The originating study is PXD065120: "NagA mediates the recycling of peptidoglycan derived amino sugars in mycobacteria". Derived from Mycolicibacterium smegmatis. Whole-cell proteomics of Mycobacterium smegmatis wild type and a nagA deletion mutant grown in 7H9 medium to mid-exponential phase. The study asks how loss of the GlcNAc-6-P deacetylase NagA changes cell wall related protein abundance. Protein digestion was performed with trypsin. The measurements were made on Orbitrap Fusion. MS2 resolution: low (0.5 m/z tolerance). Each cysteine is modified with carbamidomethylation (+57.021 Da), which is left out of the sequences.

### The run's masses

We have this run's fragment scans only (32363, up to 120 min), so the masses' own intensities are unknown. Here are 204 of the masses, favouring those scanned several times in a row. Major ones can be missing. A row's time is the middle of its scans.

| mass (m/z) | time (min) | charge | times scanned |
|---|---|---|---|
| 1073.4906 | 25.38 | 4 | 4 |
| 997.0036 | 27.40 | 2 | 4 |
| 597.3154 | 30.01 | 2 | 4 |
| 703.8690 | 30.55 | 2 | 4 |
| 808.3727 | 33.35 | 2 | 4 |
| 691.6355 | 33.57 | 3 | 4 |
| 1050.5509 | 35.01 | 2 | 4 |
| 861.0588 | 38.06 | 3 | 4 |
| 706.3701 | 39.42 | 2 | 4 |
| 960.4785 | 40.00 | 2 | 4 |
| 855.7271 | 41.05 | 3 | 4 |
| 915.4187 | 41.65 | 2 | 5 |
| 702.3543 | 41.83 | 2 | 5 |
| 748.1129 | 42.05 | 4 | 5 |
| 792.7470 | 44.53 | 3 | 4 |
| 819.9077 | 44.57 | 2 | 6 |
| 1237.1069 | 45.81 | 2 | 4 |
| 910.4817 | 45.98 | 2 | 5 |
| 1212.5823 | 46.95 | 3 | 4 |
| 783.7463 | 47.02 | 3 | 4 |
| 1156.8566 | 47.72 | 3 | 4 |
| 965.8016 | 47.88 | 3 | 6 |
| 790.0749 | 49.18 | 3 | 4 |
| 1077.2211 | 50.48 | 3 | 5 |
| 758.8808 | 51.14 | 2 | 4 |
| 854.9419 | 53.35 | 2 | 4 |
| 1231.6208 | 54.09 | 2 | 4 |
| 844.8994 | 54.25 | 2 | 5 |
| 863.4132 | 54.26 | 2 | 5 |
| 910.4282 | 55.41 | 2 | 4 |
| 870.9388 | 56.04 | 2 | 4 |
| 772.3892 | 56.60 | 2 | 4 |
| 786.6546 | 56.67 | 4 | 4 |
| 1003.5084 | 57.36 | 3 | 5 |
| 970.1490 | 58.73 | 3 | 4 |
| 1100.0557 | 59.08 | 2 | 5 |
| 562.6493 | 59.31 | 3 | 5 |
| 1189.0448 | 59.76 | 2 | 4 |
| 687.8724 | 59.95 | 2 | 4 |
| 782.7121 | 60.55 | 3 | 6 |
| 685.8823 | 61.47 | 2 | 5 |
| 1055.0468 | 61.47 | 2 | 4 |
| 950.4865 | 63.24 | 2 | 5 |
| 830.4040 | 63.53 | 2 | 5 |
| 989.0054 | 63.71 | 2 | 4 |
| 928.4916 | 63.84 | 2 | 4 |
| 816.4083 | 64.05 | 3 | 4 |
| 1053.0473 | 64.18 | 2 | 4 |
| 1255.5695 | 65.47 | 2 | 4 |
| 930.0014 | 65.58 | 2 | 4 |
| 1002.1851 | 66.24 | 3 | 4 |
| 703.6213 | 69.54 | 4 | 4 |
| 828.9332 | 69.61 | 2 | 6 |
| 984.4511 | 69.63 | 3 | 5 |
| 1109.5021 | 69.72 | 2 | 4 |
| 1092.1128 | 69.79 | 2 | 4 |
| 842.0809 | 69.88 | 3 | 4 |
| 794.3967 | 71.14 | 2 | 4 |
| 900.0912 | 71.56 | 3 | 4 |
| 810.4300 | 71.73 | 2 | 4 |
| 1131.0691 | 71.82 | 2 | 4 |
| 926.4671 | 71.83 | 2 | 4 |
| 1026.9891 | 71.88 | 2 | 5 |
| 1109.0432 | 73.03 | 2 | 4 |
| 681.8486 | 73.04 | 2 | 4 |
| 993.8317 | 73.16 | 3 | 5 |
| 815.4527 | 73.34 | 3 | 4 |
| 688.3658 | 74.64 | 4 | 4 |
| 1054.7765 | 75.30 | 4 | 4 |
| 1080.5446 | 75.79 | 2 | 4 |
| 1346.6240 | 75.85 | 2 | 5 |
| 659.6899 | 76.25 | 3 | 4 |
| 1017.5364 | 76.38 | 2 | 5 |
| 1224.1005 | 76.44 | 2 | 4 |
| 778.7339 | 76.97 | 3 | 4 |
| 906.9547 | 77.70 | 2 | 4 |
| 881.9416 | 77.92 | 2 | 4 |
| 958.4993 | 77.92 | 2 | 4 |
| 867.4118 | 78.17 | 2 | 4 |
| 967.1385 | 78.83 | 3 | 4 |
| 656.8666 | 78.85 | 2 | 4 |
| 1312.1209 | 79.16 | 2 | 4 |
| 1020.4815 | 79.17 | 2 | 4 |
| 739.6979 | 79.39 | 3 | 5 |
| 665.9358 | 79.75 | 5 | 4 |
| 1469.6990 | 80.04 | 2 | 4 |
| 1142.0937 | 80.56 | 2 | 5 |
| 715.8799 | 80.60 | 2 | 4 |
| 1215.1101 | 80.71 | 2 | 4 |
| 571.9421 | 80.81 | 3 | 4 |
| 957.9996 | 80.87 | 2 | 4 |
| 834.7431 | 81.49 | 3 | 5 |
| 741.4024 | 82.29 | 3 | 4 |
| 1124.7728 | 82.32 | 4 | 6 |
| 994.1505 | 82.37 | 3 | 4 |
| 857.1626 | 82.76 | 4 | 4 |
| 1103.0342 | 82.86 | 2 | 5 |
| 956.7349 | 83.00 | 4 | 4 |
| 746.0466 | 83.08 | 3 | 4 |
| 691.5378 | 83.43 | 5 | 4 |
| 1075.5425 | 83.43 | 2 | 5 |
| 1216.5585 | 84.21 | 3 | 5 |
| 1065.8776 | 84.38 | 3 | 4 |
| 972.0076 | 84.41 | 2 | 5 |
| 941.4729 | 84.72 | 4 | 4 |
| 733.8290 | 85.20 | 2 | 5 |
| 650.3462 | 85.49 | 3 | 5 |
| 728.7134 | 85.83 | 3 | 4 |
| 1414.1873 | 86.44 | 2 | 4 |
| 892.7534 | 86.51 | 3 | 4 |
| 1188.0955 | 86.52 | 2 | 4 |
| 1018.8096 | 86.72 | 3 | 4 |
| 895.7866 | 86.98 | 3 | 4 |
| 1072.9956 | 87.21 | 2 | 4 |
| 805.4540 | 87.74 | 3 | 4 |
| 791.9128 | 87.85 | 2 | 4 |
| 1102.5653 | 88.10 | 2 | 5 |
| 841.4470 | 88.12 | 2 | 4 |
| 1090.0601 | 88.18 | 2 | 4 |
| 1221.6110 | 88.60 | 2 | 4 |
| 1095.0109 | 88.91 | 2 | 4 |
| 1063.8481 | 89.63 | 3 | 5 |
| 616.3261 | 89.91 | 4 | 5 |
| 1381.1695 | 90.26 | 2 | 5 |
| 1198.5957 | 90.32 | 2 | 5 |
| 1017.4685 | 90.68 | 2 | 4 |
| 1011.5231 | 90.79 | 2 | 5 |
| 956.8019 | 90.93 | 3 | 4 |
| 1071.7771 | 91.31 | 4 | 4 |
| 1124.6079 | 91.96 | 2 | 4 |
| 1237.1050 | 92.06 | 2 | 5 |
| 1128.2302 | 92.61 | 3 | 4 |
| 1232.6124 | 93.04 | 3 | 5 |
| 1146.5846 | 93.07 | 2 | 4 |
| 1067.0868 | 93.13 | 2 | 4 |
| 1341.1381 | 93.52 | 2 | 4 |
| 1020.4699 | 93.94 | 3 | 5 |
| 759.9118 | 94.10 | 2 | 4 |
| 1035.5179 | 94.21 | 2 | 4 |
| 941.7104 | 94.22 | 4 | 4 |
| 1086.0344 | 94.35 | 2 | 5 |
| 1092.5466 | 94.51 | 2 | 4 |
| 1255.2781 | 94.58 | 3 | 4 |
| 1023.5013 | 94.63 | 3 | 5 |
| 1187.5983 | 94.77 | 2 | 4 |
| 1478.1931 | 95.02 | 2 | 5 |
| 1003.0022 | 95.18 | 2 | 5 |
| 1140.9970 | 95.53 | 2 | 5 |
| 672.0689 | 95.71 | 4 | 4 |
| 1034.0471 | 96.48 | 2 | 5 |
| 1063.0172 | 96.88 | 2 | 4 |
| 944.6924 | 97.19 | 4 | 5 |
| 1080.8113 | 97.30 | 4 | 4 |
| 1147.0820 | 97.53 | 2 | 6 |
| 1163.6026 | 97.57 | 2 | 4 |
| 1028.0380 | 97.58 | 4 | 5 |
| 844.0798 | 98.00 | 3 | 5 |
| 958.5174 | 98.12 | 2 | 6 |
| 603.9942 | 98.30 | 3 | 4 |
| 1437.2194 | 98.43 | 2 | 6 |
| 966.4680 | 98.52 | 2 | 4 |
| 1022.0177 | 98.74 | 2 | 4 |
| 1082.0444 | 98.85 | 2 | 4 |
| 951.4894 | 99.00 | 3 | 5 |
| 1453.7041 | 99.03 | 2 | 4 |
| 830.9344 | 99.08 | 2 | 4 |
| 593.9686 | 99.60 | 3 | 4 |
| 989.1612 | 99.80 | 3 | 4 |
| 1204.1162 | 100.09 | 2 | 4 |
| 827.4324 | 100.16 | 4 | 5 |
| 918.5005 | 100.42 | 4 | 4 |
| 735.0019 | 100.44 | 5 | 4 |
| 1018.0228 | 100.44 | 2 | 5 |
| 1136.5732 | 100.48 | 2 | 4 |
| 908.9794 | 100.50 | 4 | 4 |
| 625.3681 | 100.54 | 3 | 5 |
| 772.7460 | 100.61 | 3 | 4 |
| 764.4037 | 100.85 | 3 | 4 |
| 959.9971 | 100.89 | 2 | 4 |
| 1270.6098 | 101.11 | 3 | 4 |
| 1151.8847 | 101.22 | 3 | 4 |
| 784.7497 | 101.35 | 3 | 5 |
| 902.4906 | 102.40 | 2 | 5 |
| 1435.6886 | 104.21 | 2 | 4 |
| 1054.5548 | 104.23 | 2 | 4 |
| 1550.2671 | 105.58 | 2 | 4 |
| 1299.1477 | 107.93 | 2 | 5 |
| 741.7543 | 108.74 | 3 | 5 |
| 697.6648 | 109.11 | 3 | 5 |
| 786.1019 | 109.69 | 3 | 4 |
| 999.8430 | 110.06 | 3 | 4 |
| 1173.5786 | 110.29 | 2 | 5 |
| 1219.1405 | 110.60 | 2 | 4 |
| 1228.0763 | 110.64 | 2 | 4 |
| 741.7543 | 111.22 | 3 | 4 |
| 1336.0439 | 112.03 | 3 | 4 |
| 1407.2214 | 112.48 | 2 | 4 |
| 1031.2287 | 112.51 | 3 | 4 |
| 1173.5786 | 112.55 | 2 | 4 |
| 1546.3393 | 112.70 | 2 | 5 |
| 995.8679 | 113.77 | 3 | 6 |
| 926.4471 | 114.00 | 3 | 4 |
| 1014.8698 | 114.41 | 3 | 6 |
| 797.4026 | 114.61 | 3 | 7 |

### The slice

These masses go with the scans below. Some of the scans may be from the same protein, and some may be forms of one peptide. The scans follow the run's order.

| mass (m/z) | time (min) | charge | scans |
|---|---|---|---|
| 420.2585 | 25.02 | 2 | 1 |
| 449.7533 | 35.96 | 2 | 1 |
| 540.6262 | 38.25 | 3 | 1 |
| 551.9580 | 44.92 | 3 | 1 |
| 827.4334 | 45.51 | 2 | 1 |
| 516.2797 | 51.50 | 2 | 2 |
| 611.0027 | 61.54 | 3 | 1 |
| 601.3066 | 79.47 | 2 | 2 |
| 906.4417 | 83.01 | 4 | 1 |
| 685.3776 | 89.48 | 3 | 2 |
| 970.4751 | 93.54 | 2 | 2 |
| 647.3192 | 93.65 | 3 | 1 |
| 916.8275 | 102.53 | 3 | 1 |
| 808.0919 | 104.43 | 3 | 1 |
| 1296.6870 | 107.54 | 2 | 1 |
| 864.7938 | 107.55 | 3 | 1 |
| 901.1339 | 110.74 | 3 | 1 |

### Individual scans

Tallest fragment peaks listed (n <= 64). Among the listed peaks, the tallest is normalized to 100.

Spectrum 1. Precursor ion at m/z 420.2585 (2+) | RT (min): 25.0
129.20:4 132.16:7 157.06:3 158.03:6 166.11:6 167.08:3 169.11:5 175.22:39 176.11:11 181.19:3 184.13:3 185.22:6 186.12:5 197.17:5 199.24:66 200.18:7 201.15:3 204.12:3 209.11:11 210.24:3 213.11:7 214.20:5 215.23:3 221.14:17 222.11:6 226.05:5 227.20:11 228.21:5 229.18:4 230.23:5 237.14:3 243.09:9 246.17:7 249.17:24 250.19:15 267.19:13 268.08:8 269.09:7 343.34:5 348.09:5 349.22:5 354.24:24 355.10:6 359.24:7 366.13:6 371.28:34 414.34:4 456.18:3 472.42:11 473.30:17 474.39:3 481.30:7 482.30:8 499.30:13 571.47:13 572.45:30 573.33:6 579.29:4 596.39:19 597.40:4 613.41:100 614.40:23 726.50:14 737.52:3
Peak labels: 175.22 is y1, 199.24 is a2, 227.20 is b2, 354.24 is y3-NH3, 355.10 is y3-NH3 iso1, 371.28 is y3, 481.30 is y4-H2O, 482.30 is y4-NH3, 499.30 is y4, 596.39 is y5-NH3, 597.40 is y5-NH3 iso1, 613.41 is y5, 614.40 is y5 iso1, 726.50 is y6
Best hit: LINQPVR
Probability correct: 98%
Protein: Luciferase-like oxidoreductase (MSMEI_6425, I7GFZ2)

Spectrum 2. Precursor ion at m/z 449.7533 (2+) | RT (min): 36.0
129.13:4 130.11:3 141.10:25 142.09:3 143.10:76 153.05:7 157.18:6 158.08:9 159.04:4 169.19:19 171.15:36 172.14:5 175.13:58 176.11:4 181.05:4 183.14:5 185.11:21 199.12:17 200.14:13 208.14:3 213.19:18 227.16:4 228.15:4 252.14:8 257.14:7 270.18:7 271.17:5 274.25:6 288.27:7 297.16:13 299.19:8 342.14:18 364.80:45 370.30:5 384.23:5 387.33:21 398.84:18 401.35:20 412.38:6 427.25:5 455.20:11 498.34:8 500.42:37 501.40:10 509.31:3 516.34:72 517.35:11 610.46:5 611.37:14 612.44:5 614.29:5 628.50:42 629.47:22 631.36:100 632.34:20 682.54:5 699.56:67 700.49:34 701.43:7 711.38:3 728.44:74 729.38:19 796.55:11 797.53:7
Peak labels: 143.10 is a2, 153.05 is b2-H2O, 157.18 is y1-H2O, 158.08 is y1-NH3, 171.15 is b2, 175.13 is y1, 257.14 is y2-NH3, 274.25 is y2, 364.80 is y6++, 370.30 is y3-NH3, 387.33 is y3, 498.34 is y4-H2O, 516.34 is y4, 517.35 is y4 iso1, 614.29 is y5-NH3, 631.36 is y5, 632.34 is y5 iso1, 711.38 is y6-NH3, 728.44 is y6, 729.38 is y6 iso1
Best hit: AVPDELVR
Probability correct: 99%
Protein: Luciferase-like oxidoreductase (MSMEI_6425, I7GFZ2)

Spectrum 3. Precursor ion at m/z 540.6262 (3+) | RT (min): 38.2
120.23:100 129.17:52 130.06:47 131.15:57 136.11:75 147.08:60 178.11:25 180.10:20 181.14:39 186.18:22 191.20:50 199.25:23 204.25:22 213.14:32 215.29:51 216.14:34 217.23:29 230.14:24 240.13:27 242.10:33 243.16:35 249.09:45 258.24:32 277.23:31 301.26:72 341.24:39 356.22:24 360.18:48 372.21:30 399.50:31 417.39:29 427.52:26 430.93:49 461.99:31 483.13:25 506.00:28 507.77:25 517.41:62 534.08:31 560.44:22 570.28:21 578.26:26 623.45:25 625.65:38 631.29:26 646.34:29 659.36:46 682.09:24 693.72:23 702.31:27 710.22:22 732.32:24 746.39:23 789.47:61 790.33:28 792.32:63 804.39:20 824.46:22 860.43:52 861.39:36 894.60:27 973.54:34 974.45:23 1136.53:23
Peak labels: 129.17 is y1-H2O, 136.11 is imm. Y, 147.08 is y1, 186.18 is b3++, 242.10 is b2, 360.18 is y4, 417.39 is y12+++, 430.93 is y9++, 625.65 is y12++, 631.29 is b11++, 702.31 is b13++, 732.32 is y7, 789.47 is y8, 790.33 is y8 iso1, 860.43 is y9, 861.39 is y9 iso1, 973.54 is y10, 974.45 is y10 iso1, 1136.53 is y11
Best hit: IQELYLAGEKDAAAK
Probability correct: 99%
Protein: Luciferase-like oxidoreductase (MSMEI_6425, I7GFZ2)

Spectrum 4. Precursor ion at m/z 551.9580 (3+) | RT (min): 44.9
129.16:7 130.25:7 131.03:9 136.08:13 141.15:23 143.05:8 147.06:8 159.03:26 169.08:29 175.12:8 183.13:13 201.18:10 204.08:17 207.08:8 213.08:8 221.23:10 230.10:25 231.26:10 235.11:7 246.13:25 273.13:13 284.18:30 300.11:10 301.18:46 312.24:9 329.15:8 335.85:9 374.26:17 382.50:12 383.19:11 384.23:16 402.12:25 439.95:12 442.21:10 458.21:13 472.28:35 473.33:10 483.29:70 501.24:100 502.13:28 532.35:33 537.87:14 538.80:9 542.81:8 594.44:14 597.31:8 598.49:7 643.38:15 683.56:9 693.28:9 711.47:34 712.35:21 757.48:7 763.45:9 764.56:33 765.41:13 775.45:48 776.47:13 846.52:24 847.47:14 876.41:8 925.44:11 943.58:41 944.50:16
Peak labels: 129.16 is y1-H2O, 136.08 is imm. Y, 147.06 is y1, 204.08 is y2, 273.13 is a2, 301.18 is b2, 374.26 is y4, 384.23 is b3-H2O, 402.12 is b3, 472.28 is y10++, 483.29 is b4-H2O, 501.24 is b4, 502.13 is b4 iso1, 532.35 is y6, 643.38 is y7-NH3, 711.47 is b6, 757.48 is y8-H2O, 775.45 is y8, 776.47 is y8 iso1, 846.52 is y9, 847.47 is y9 iso1, 943.58 is y10, 944.50 is y10 iso1
Best hit: HYTVPLPADQGTGLGK
Probability correct: 99%
Protein: Luciferase-like oxidoreductase (MSMEI_6425, I7GFZ2)

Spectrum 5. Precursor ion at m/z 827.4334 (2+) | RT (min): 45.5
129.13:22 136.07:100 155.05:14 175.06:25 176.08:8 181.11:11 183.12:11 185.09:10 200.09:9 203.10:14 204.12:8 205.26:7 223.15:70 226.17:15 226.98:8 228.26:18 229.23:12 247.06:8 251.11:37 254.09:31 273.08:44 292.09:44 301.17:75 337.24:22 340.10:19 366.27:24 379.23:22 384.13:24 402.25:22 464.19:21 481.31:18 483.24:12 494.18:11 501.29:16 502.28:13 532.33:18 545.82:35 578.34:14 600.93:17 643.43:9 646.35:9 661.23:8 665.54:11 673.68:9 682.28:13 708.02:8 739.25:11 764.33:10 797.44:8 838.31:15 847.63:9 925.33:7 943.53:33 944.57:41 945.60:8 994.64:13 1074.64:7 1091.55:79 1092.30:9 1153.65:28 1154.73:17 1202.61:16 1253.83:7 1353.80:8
Same neutral mass as scan 4, in a different charge state. The peaks in common include that scan's b2, b3, b4, y6 and y10.
Peak labels: 129.13 is y1-H2O, 136.07 is imm. Y, 273.08 is a2, 301.17 is b2, 379.23 is y8-H2O++, 384.13 is b3-H2O, 402.25 is b3, 483.24 is b4-H2O, 501.29 is b4, 532.33 is y6, 643.43 is y7-NH3, 943.53 is y10, 994.64 is b9, 1153.65 is y12, 1154.73 is y12 iso1, 1353.80 is y14
Best hit: HYTVPLPADQGTGLGK
Probability correct: 90%
Protein: Luciferase-like oxidoreductase (MSMEI_6425, I7GFZ2)

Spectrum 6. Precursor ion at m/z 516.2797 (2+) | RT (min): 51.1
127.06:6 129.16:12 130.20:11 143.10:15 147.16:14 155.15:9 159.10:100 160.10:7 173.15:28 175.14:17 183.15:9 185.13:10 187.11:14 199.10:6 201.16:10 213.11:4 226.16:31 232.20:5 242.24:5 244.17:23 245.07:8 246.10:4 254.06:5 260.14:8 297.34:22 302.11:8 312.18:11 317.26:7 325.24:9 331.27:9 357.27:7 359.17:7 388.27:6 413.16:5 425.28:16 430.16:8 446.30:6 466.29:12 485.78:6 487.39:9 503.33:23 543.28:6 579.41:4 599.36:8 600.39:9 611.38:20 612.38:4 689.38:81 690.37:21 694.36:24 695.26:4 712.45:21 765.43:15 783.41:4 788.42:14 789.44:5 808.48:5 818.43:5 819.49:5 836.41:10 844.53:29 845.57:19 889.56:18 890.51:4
Peak labels: 129.16 is y1-H2O, 143.10 is b2, 147.16 is y1, 159.10 is imm. W, 226.16 is b3-H2O, 242.24 is y2-H2O, 244.17 is b3, 260.14 is y2, 325.24 is b4-H2O, 331.27 is y3, 446.30 is y4, 503.33 is y5, 689.38 is y6, 690.37 is y6 iso1, 788.42 is y7, 789.44 is y7 iso1, 889.56 is y8, 890.51 is y8 iso1
Best hit: AATVWGDALK
Probability correct: 99%
Protein: Luciferase-like oxidoreductase (MSMEI_6425, I7GFZ2)

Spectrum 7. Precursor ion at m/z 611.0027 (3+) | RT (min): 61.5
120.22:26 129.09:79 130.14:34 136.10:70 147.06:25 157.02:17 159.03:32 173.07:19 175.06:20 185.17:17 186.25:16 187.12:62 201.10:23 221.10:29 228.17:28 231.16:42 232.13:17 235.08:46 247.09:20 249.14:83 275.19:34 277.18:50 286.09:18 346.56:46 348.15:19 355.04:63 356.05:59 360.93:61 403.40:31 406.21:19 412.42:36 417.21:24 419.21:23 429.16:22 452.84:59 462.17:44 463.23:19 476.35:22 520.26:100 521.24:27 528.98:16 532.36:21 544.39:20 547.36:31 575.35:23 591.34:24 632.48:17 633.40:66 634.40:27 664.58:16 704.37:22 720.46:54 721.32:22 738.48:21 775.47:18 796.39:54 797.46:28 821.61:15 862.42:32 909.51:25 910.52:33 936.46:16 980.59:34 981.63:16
Peak labels: 120.22 is imm. F, 129.09 is y1-H2O, 136.10 is imm. Y, 147.06 is y1, 249.14 is a2, 275.19 is y3, 277.18 is b2, 348.15 is a3, 406.21 is y4, 462.17 is b8++, 463.23 is y5, 476.35 is a4 or b13+++, 520.26 is y6, 521.24 is y6 iso1, 547.36 is y11++, 633.40 is y7, 634.40 is y7 iso1, 664.58 is y13++, 720.46 is b6-H2O, 721.32 is b6-H2O iso1, 738.48 is b6, 796.39 is y8, 797.46 is y8 iso1, 909.51 is y9, 980.59 is y10, 981.63 is y10 iso1
Best hit: EFVKPHLALYIGGMGAK
Probability correct: 99%
Protein: Luciferase-like oxidoreductase (MSMEI_6425, I7GFZ2)

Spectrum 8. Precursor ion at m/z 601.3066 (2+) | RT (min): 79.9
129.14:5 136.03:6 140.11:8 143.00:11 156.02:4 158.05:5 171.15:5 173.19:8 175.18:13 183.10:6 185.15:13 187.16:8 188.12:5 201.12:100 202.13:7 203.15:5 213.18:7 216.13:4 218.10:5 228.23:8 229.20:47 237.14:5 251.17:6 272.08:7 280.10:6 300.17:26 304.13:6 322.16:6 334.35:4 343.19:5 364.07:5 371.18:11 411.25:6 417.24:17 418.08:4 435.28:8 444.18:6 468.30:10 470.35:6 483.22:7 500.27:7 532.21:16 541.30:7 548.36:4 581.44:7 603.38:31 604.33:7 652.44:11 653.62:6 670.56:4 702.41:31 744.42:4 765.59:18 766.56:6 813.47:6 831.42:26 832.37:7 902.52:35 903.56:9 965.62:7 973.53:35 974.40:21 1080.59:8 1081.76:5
Peak labels: 158.05 is y1-NH3, 175.18 is y1, 201.12 is a2, 229.20 is b2, 300.17 is b3, 304.13 is y2, 343.19 is a4, 371.18 is b4, 417.24 is y3, 418.08 is y3 iso1, 500.27 is b5, 532.21 is y4, 581.44 is b6-H2O, 603.38 is y5, 604.33 is y5 iso1, 652.44 is b7-H2O, 702.41 is y6, 813.47 is y7-H2O, 831.42 is y7, 832.37 is y7 iso1, 902.52 is y8, 903.56 is y8 iso1, 973.53 is y9, 974.40 is y9 iso1
Best hit: DIAAEVADLER
Probability correct: 99%
Protein: Luciferase-like oxidoreductase (MSMEI_6425, I7GFZ2)

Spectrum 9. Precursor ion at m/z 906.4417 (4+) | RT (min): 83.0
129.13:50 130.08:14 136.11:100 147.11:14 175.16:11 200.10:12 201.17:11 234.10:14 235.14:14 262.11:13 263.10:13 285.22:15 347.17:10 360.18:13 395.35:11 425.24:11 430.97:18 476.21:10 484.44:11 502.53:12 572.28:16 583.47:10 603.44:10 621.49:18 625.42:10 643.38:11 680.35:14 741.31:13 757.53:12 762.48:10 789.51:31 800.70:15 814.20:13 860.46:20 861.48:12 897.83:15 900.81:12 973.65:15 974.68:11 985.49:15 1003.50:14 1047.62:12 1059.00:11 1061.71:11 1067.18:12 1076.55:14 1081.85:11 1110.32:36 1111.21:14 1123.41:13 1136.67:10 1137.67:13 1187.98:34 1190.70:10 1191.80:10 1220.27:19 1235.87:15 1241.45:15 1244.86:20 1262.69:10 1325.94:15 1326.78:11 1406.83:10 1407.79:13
Relative to scan 3, the neutral mass is about 2002.88 Da heavier. The peaks in common include that scan's y1, y4, y8, y9, y9++, y10 and y11. Shifted by that mass, divided by the ion's charge: that scan's b3++ to 1187.98 (b21++ here).
Peak labels: 129.13 is y1-H2O, 136.11 is imm. Y, 147.11 is y1, 200.10 is y2-H2O, 234.10 is a2, 262.11 is b2, 360.18 is y4, 395.35 is y8++, 425.24 is b3, 430.97 is y9++, 603.44 is y6, 621.49 is b11++, 762.48 is b6, 789.51 is y8, 860.46 is y9, 861.48 is y9 iso1, 973.65 is y10, 974.68 is y10 iso1, 1003.50 is b9-H2O, 1059.00 is b19++, 1067.18 is y30+++, 1081.85 is y20++, 1110.32 is y21++, 1123.41 is b20++, 1136.67 is y11, 1187.98 is b21++, 1191.80 is y22++, 1220.27 is y23++, 1241.45 is b11, 1325.94 is b23++
Best hit: NFYHSLATSYGYGAEADRIQELYLAGEKDAAAK
Probability correct: 99%
Protein: Luciferase-like oxidoreductase (MSMEI_6425, I7GFZ2)

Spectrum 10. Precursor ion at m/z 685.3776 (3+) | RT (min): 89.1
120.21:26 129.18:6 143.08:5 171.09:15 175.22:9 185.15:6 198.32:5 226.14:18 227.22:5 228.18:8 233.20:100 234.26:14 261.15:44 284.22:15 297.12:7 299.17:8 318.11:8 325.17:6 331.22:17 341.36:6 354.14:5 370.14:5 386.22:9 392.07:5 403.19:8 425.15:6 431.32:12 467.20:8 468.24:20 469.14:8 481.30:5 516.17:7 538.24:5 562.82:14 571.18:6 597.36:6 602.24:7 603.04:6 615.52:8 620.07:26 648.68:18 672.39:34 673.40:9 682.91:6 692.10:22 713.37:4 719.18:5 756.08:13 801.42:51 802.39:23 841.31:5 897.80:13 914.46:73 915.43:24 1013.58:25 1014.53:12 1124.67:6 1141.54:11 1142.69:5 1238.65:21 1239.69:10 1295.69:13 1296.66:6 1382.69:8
Peak labels: 175.22 is y1, 233.20 is a2, 261.15 is b2, 331.22 is y3, 431.32 is b4, 468.24 is y4, 469.14 is y4 iso1, 597.36 is y5-H2O, 615.52 is y5, 620.07 is y11++, 648.68 is y12++, 672.39 is y6 or b7, 692.10 is y13++ or b14++, 756.08 is y15++, 801.42 is y7, 802.39 is y7 iso1, 897.80 is y18++, 914.46 is y8, 915.43 is y8 iso1, 1013.58 is y9, 1014.53 is y9 iso1, 1124.67 is y10-NH3, 1141.54 is y10, 1142.69 is y10 iso1, 1238.65 is y11, 1239.69 is y11 iso1, 1295.69 is y12, 1296.66 is y12 iso1, 1382.69 is y13 or b14
Best hit: FILGLGASGPQVIEGFHGVR
Probability correct: 99%
Protein: Luciferase-like oxidoreductase (MSMEI_6425, I7GFZ2)

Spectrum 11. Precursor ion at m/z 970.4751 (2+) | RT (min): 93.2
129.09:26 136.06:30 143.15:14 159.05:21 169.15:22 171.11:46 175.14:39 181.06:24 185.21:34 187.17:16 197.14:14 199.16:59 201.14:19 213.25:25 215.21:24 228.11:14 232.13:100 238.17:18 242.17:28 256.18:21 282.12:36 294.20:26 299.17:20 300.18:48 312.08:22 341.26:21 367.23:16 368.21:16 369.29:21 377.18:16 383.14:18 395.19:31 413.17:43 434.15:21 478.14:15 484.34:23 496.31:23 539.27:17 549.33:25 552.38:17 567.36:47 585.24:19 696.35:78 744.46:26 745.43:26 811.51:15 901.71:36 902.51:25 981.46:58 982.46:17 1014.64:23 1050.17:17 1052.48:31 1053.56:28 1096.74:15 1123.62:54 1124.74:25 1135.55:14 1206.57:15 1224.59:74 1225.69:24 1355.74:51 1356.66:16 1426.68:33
Peak labels: 136.06 is imm. Y, 171.11 is a2, 175.14 is y1, 181.06 is b2-H2O, 199.16 is b2, 215.21 is y2-NH3, 232.13 is y2, 282.12 is b3-H2O, 300.18 is b3, 395.19 is b4-H2O, 413.17 is b4, 434.15 is y4, 496.31 is b5-H2O, 567.36 is b6-H2O, 585.24 is b6, 696.35 is y6, 811.51 is y7, 981.46 is y9, 982.46 is y9 iso1, 1052.48 is y10, 1123.62 is y11, 1124.74 is y11 iso1, 1206.57 is y12-H2O, 1224.59 is y12, 1225.69 is y12 iso1, 1355.74 is y13, 1356.66 is y13 iso1, 1426.68 is y14
Best hit: TPTLTAMTAAGLDYVSDGR
Probability correct: 99%
Protein: Luciferase-like oxidoreductase (MSMEI_6425, I7GFZ2)

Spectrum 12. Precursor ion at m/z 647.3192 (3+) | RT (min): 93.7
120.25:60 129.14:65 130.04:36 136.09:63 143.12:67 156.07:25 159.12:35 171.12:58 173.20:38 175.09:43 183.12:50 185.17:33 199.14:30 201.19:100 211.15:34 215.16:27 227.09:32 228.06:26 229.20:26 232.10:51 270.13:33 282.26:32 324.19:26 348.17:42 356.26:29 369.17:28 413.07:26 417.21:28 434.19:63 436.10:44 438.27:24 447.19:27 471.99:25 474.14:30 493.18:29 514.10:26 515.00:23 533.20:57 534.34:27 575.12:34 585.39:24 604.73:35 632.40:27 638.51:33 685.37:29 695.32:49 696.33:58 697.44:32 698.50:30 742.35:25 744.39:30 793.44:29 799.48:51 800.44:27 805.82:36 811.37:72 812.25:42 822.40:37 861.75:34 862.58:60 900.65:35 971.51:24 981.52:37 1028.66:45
The same neutral mass as scan 11, in a different charge state and at about the same time. Shared peaks include scan 11's b2, b6, y1, y2, y4, y6, y7 and y9.
Peak labels: 136.09 is imm. Y, 171.12 is a2, 175.09 is y1, 199.14 is b2, 215.16 is y2-NH3, 232.10 is y2, 417.21 is y4-NH3, 434.19 is y4, 533.20 is y5, 534.34 is y5 iso1, 585.39 is b6, 696.33 is y6, 697.44 is y6 iso1, 811.37 is y7, 812.25 is y7 iso1, 981.52 is y9
Best hit: TPTLTAMTAAGLDYVSDGR
Probability correct: 99%
Protein: Luciferase-like oxidoreductase (MSMEI_6425, I7GFZ2)

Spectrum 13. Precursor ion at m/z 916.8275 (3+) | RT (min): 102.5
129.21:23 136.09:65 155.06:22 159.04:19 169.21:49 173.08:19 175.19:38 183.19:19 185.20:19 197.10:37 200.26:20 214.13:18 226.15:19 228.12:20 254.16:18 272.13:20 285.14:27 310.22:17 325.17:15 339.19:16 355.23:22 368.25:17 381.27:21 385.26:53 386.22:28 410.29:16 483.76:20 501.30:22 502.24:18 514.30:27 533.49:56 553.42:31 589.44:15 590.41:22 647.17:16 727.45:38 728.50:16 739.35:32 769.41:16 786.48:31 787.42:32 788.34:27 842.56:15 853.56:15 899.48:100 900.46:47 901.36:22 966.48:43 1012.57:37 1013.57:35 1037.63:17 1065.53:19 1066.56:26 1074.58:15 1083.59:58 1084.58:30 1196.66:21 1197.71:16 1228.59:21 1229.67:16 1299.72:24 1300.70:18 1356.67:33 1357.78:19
Peak labels: 129.21 is a1, 136.09 is imm. Y, 175.19 is y1, 185.20 is b3++, 254.16 is b2-H2O, 272.13 is b2, 368.25 is y3-NH3, 385.26 is y3, 483.76 is b9++, 514.30 is y4, 533.49 is b10++, 553.42 is b5, 727.45 is y6, 728.50 is y6 iso1, 739.35 is b7, 842.56 is y16++ or y7, 899.48 is y8, 900.46 is y8 iso1, 966.48 is b9, 1012.57 is y9, 1037.63 is a10, 1065.53 is b10, 1066.56 is y10-NH3, 1083.59 is y10, 1084.58 is y10 iso1, 1196.66 is y11, 1197.71 is y11 iso1, 1228.59 is b11, 1229.67 is b11 iso1, 1299.72 is b12, 1300.70 is b12 iso1, 1356.67 is b13, 1357.78 is b13 iso1
Best hit: RDPALGELNVYAGPVLAIGDNVEPLR
Probability correct: 99%
Protein: Luciferase-like oxidoreductase (MSMEI_6425, I7GFZ2)

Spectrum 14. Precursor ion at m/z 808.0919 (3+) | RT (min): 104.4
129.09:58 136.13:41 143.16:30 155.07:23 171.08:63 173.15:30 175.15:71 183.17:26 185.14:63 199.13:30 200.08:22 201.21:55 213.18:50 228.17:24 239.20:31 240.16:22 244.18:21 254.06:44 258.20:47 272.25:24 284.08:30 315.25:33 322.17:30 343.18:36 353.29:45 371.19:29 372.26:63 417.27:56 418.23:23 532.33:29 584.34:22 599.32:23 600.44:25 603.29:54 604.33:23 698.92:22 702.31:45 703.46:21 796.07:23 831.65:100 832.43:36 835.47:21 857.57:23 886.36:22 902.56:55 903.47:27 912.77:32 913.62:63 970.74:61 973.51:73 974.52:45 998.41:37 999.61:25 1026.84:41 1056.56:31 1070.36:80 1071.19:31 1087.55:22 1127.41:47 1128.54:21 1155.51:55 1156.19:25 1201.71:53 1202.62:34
Against scan 8, the neutral mass is about 1220.66 Da heavier. Shared peaks include that scan's y1, y3, y4, y5, y6, y8 and y9.
Peak labels: 136.13 is imm. Y, 143.16 is a2, 171.08 is b2, 175.15 is y1, 284.08 is b3, 353.29 is b4-H2O, 371.19 is b4, 417.27 is y3, 532.33 is y4, 603.29 is y5, 604.33 is y5 iso1, 702.31 is y6, 703.46 is y6 iso1, 796.07 is y15++, 831.65 is y16++ or y7, 902.56 is y8, 903.47 is y8 iso1, 973.51 is y9, 974.52 is y9 iso1, 1026.84 is y19++, 1070.36 is y20++, 1155.51 is y22++, 1201.71 is y11, 1202.62 is y11 iso1
Best hit: IGLSINYAGGFKDIAAEVADLER
Probability correct: 99%
Protein: Luciferase-like oxidoreductase (MSMEI_6425, I7GFZ2)

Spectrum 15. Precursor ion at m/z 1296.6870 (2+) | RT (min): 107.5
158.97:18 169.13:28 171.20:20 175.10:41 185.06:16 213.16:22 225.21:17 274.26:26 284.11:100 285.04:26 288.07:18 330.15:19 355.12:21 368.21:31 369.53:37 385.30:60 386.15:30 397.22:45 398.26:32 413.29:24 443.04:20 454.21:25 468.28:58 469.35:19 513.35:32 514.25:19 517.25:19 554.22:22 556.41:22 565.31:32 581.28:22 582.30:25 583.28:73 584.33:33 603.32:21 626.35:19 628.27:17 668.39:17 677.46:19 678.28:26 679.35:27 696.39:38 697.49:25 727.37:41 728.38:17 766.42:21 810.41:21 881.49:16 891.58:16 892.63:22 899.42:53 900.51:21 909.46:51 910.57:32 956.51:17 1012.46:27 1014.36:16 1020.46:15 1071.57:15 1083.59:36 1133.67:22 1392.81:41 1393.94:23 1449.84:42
Relative to scan 13, the neutral mass is about 156.10 Da lighter. The peaks in common include scan 13's y1, y3, y6, y8, y9 and y10. Shifted by that mass: that scan's b5 to 397.22 (b4 here), b7 to 583.28 (b6 here), b9 to 810.41 (b8 here), b10 to 909.46 (b9 here).
Peak labels: 175.10 is y1, 185.06 is a2, 213.16 is b2, 284.11 is b3, 288.07 is y2, 368.21 is y3-NH3, 385.30 is y3, 397.22 is b4, 454.21 is b5, 565.31 is b6-H2O, 583.28 is b6, 584.33 is b6 iso1, 668.39 is a7, 678.28 is b7-H2O, 679.35 is b7-NH3, 696.39 is b7, 727.37 is y6, 728.38 is y6 iso1, 810.41 is b8, 881.49 is a9 or y8-H2O, 899.42 is y8, 900.51 is y8 iso1, 909.46 is b9, 910.57 is b9 iso1, 1012.46 is y9, 1083.59 is y10, 1392.81 is y13, 1393.94 is y13 iso1, 1449.84 is y14
Best hit: DPALGELNVYAGPVLAIGDNVEPLR
Probability correct: 99%
Protein: Luciferase-like oxidoreductase (MSMEI_6425, I7GFZ2)

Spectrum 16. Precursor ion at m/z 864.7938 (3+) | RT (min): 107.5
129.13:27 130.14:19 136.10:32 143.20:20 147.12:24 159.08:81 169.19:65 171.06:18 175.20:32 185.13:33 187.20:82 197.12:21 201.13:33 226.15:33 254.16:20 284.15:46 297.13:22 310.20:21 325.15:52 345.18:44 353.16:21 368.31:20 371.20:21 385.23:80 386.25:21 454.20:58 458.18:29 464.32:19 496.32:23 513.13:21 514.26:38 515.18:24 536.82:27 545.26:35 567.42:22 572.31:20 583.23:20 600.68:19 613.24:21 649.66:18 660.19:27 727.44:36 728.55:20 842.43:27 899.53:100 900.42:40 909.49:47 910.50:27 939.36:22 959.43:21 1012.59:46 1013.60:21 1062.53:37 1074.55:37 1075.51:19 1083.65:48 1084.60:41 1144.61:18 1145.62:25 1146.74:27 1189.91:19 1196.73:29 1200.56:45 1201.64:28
Same neutral mass as scan 15, in a different charge state and at about the same time. The peaks in common include scan 15's b6, b9, y1, y3, y6, y8, y9 and y10.
Peak labels: 136.10 is imm. Y, 175.20 is y1, 185.13 is a2, 284.15 is b3, 368.31 is y3-NH3, 385.23 is y3, 386.25 is y3 iso1, 454.20 is b5, 496.32 is y4-H2O, 514.26 is y4, 536.82 is b10++, 572.31 is b11++, 583.23 is b6, 600.68 is b12++, 613.24 is y5, 649.66 is b13++, 727.44 is y6, 728.55 is y6 iso1, 842.43 is y7, 899.53 is y8, 900.42 is y8 iso1, 909.49 is b9, 910.50 is b9 iso1, 1012.59 is y9, 1013.60 is y9 iso1, 1083.65 is y10, 1084.60 is y10 iso1, 1196.73 is y11, 1200.56 is b12, 1201.64 is b12 iso1
Best hit: DPALGELNVYAGPVLAIGDNVEPLR
Probability correct: 99%
Protein: Luciferase-like oxidoreductase (MSMEI_6425, I7GFZ2)

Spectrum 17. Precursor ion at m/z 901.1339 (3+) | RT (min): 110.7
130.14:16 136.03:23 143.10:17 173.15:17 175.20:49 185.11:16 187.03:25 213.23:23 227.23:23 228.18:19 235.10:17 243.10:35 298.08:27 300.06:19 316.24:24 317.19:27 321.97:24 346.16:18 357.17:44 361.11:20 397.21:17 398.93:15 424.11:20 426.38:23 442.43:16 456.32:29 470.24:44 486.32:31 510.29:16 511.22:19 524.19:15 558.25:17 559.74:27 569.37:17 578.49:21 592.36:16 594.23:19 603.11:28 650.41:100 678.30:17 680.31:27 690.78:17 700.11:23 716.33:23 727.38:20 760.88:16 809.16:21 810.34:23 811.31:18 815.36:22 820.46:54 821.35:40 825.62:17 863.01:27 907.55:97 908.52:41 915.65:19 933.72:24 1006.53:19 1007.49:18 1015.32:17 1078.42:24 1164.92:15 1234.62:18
Peak labels: 136.03 is imm. Y, 175.20 is y1, 317.19 is y3, 357.17 is b4, 470.24 is b5, 569.37 is b6, 650.41 is y6, 716.33 is b7, 815.36 is b8, 820.46 is y8, 907.55 is y9, 908.52 is y9 iso1, 1006.53 is y10
Best hit: AGLDIVFVPEAYSFDAVSGLGYLAAR
Probability correct: 90%
Protein: Luciferase-like oxidoreductase (MSMEI_6425, I7GFZ2)

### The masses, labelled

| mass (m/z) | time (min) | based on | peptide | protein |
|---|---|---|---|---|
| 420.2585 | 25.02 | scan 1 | LINQPVR | Luciferase-like oxidoreductase (I7GFZ2) |
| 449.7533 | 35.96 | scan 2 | AVPDELVR | Luciferase-like oxidoreductase (I7GFZ2) |
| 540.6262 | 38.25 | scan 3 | IQELYLAGEKDAAAK | Luciferase-like oxidoreductase (I7GFZ2) |
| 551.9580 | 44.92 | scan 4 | HYTVPLPADQGTGLGK | Luciferase-like oxidoreductase (I7GFZ2) |
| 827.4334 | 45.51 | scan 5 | HYTVPLPADQGTGLGK | Luciferase-like oxidoreductase (I7GFZ2) |
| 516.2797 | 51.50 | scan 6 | AATVWGDALK | Luciferase-like oxidoreductase (I7GFZ2) |
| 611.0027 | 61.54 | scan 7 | EFVKPHLALYIGGMGAK | Luciferase-like oxidoreductase (I7GFZ2) |
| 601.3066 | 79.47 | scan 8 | DIAAEVADLER | Luciferase-like oxidoreductase (I7GFZ2) |
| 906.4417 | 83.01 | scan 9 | NFYHSLATSYGYGAEADRIQELYLAGEKDAAAK | Luciferase-like oxidoreductase (I7GFZ2) |
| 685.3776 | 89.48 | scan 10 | FILGLGASGPQVIEGFHGVR | Luciferase-like oxidoreductase (I7GFZ2) |
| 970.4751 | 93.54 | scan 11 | TPTLTAMTAAGLDYVSDGR | Luciferase-like oxidoreductase (I7GFZ2) |
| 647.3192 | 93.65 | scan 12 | TPTLTAMTAAGLDYVSDGR | Luciferase-like oxidoreductase (I7GFZ2) |
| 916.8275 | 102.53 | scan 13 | RDPALGELNVYAGPVLAIGDNVEPLR | Luciferase-like oxidoreductase (I7GFZ2) |
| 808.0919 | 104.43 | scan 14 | IGLSINYAGGFKDIAAEVADLER | Luciferase-like oxidoreductase (I7GFZ2) |
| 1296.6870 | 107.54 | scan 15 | DPALGELNVYAGPVLAIGDNVEPLR | Luciferase-like oxidoreductase (I7GFZ2) |
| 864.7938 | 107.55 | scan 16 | DPALGELNVYAGPVLAIGDNVEPLR | Luciferase-like oxidoreductase (I7GFZ2) |
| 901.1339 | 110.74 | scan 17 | AGLDIVFVPEAYSFDAVSGLGYLAAR | Luciferase-like oxidoreductase (I7GFZ2) |

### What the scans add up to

- Scans 1, 2, 3, 4, 5, 6, 7, 8, 9, 10, 11, 12, 13, 14, 15, 16 and 17: 14 peptides of Luciferase-like oxidoreductase (MSMEI_6425, I7GFZ2). These scans cover residues 3-51, 68-106, 136-151, 155-161, 196-205, 211-253 and 256-296 of its 345 residues.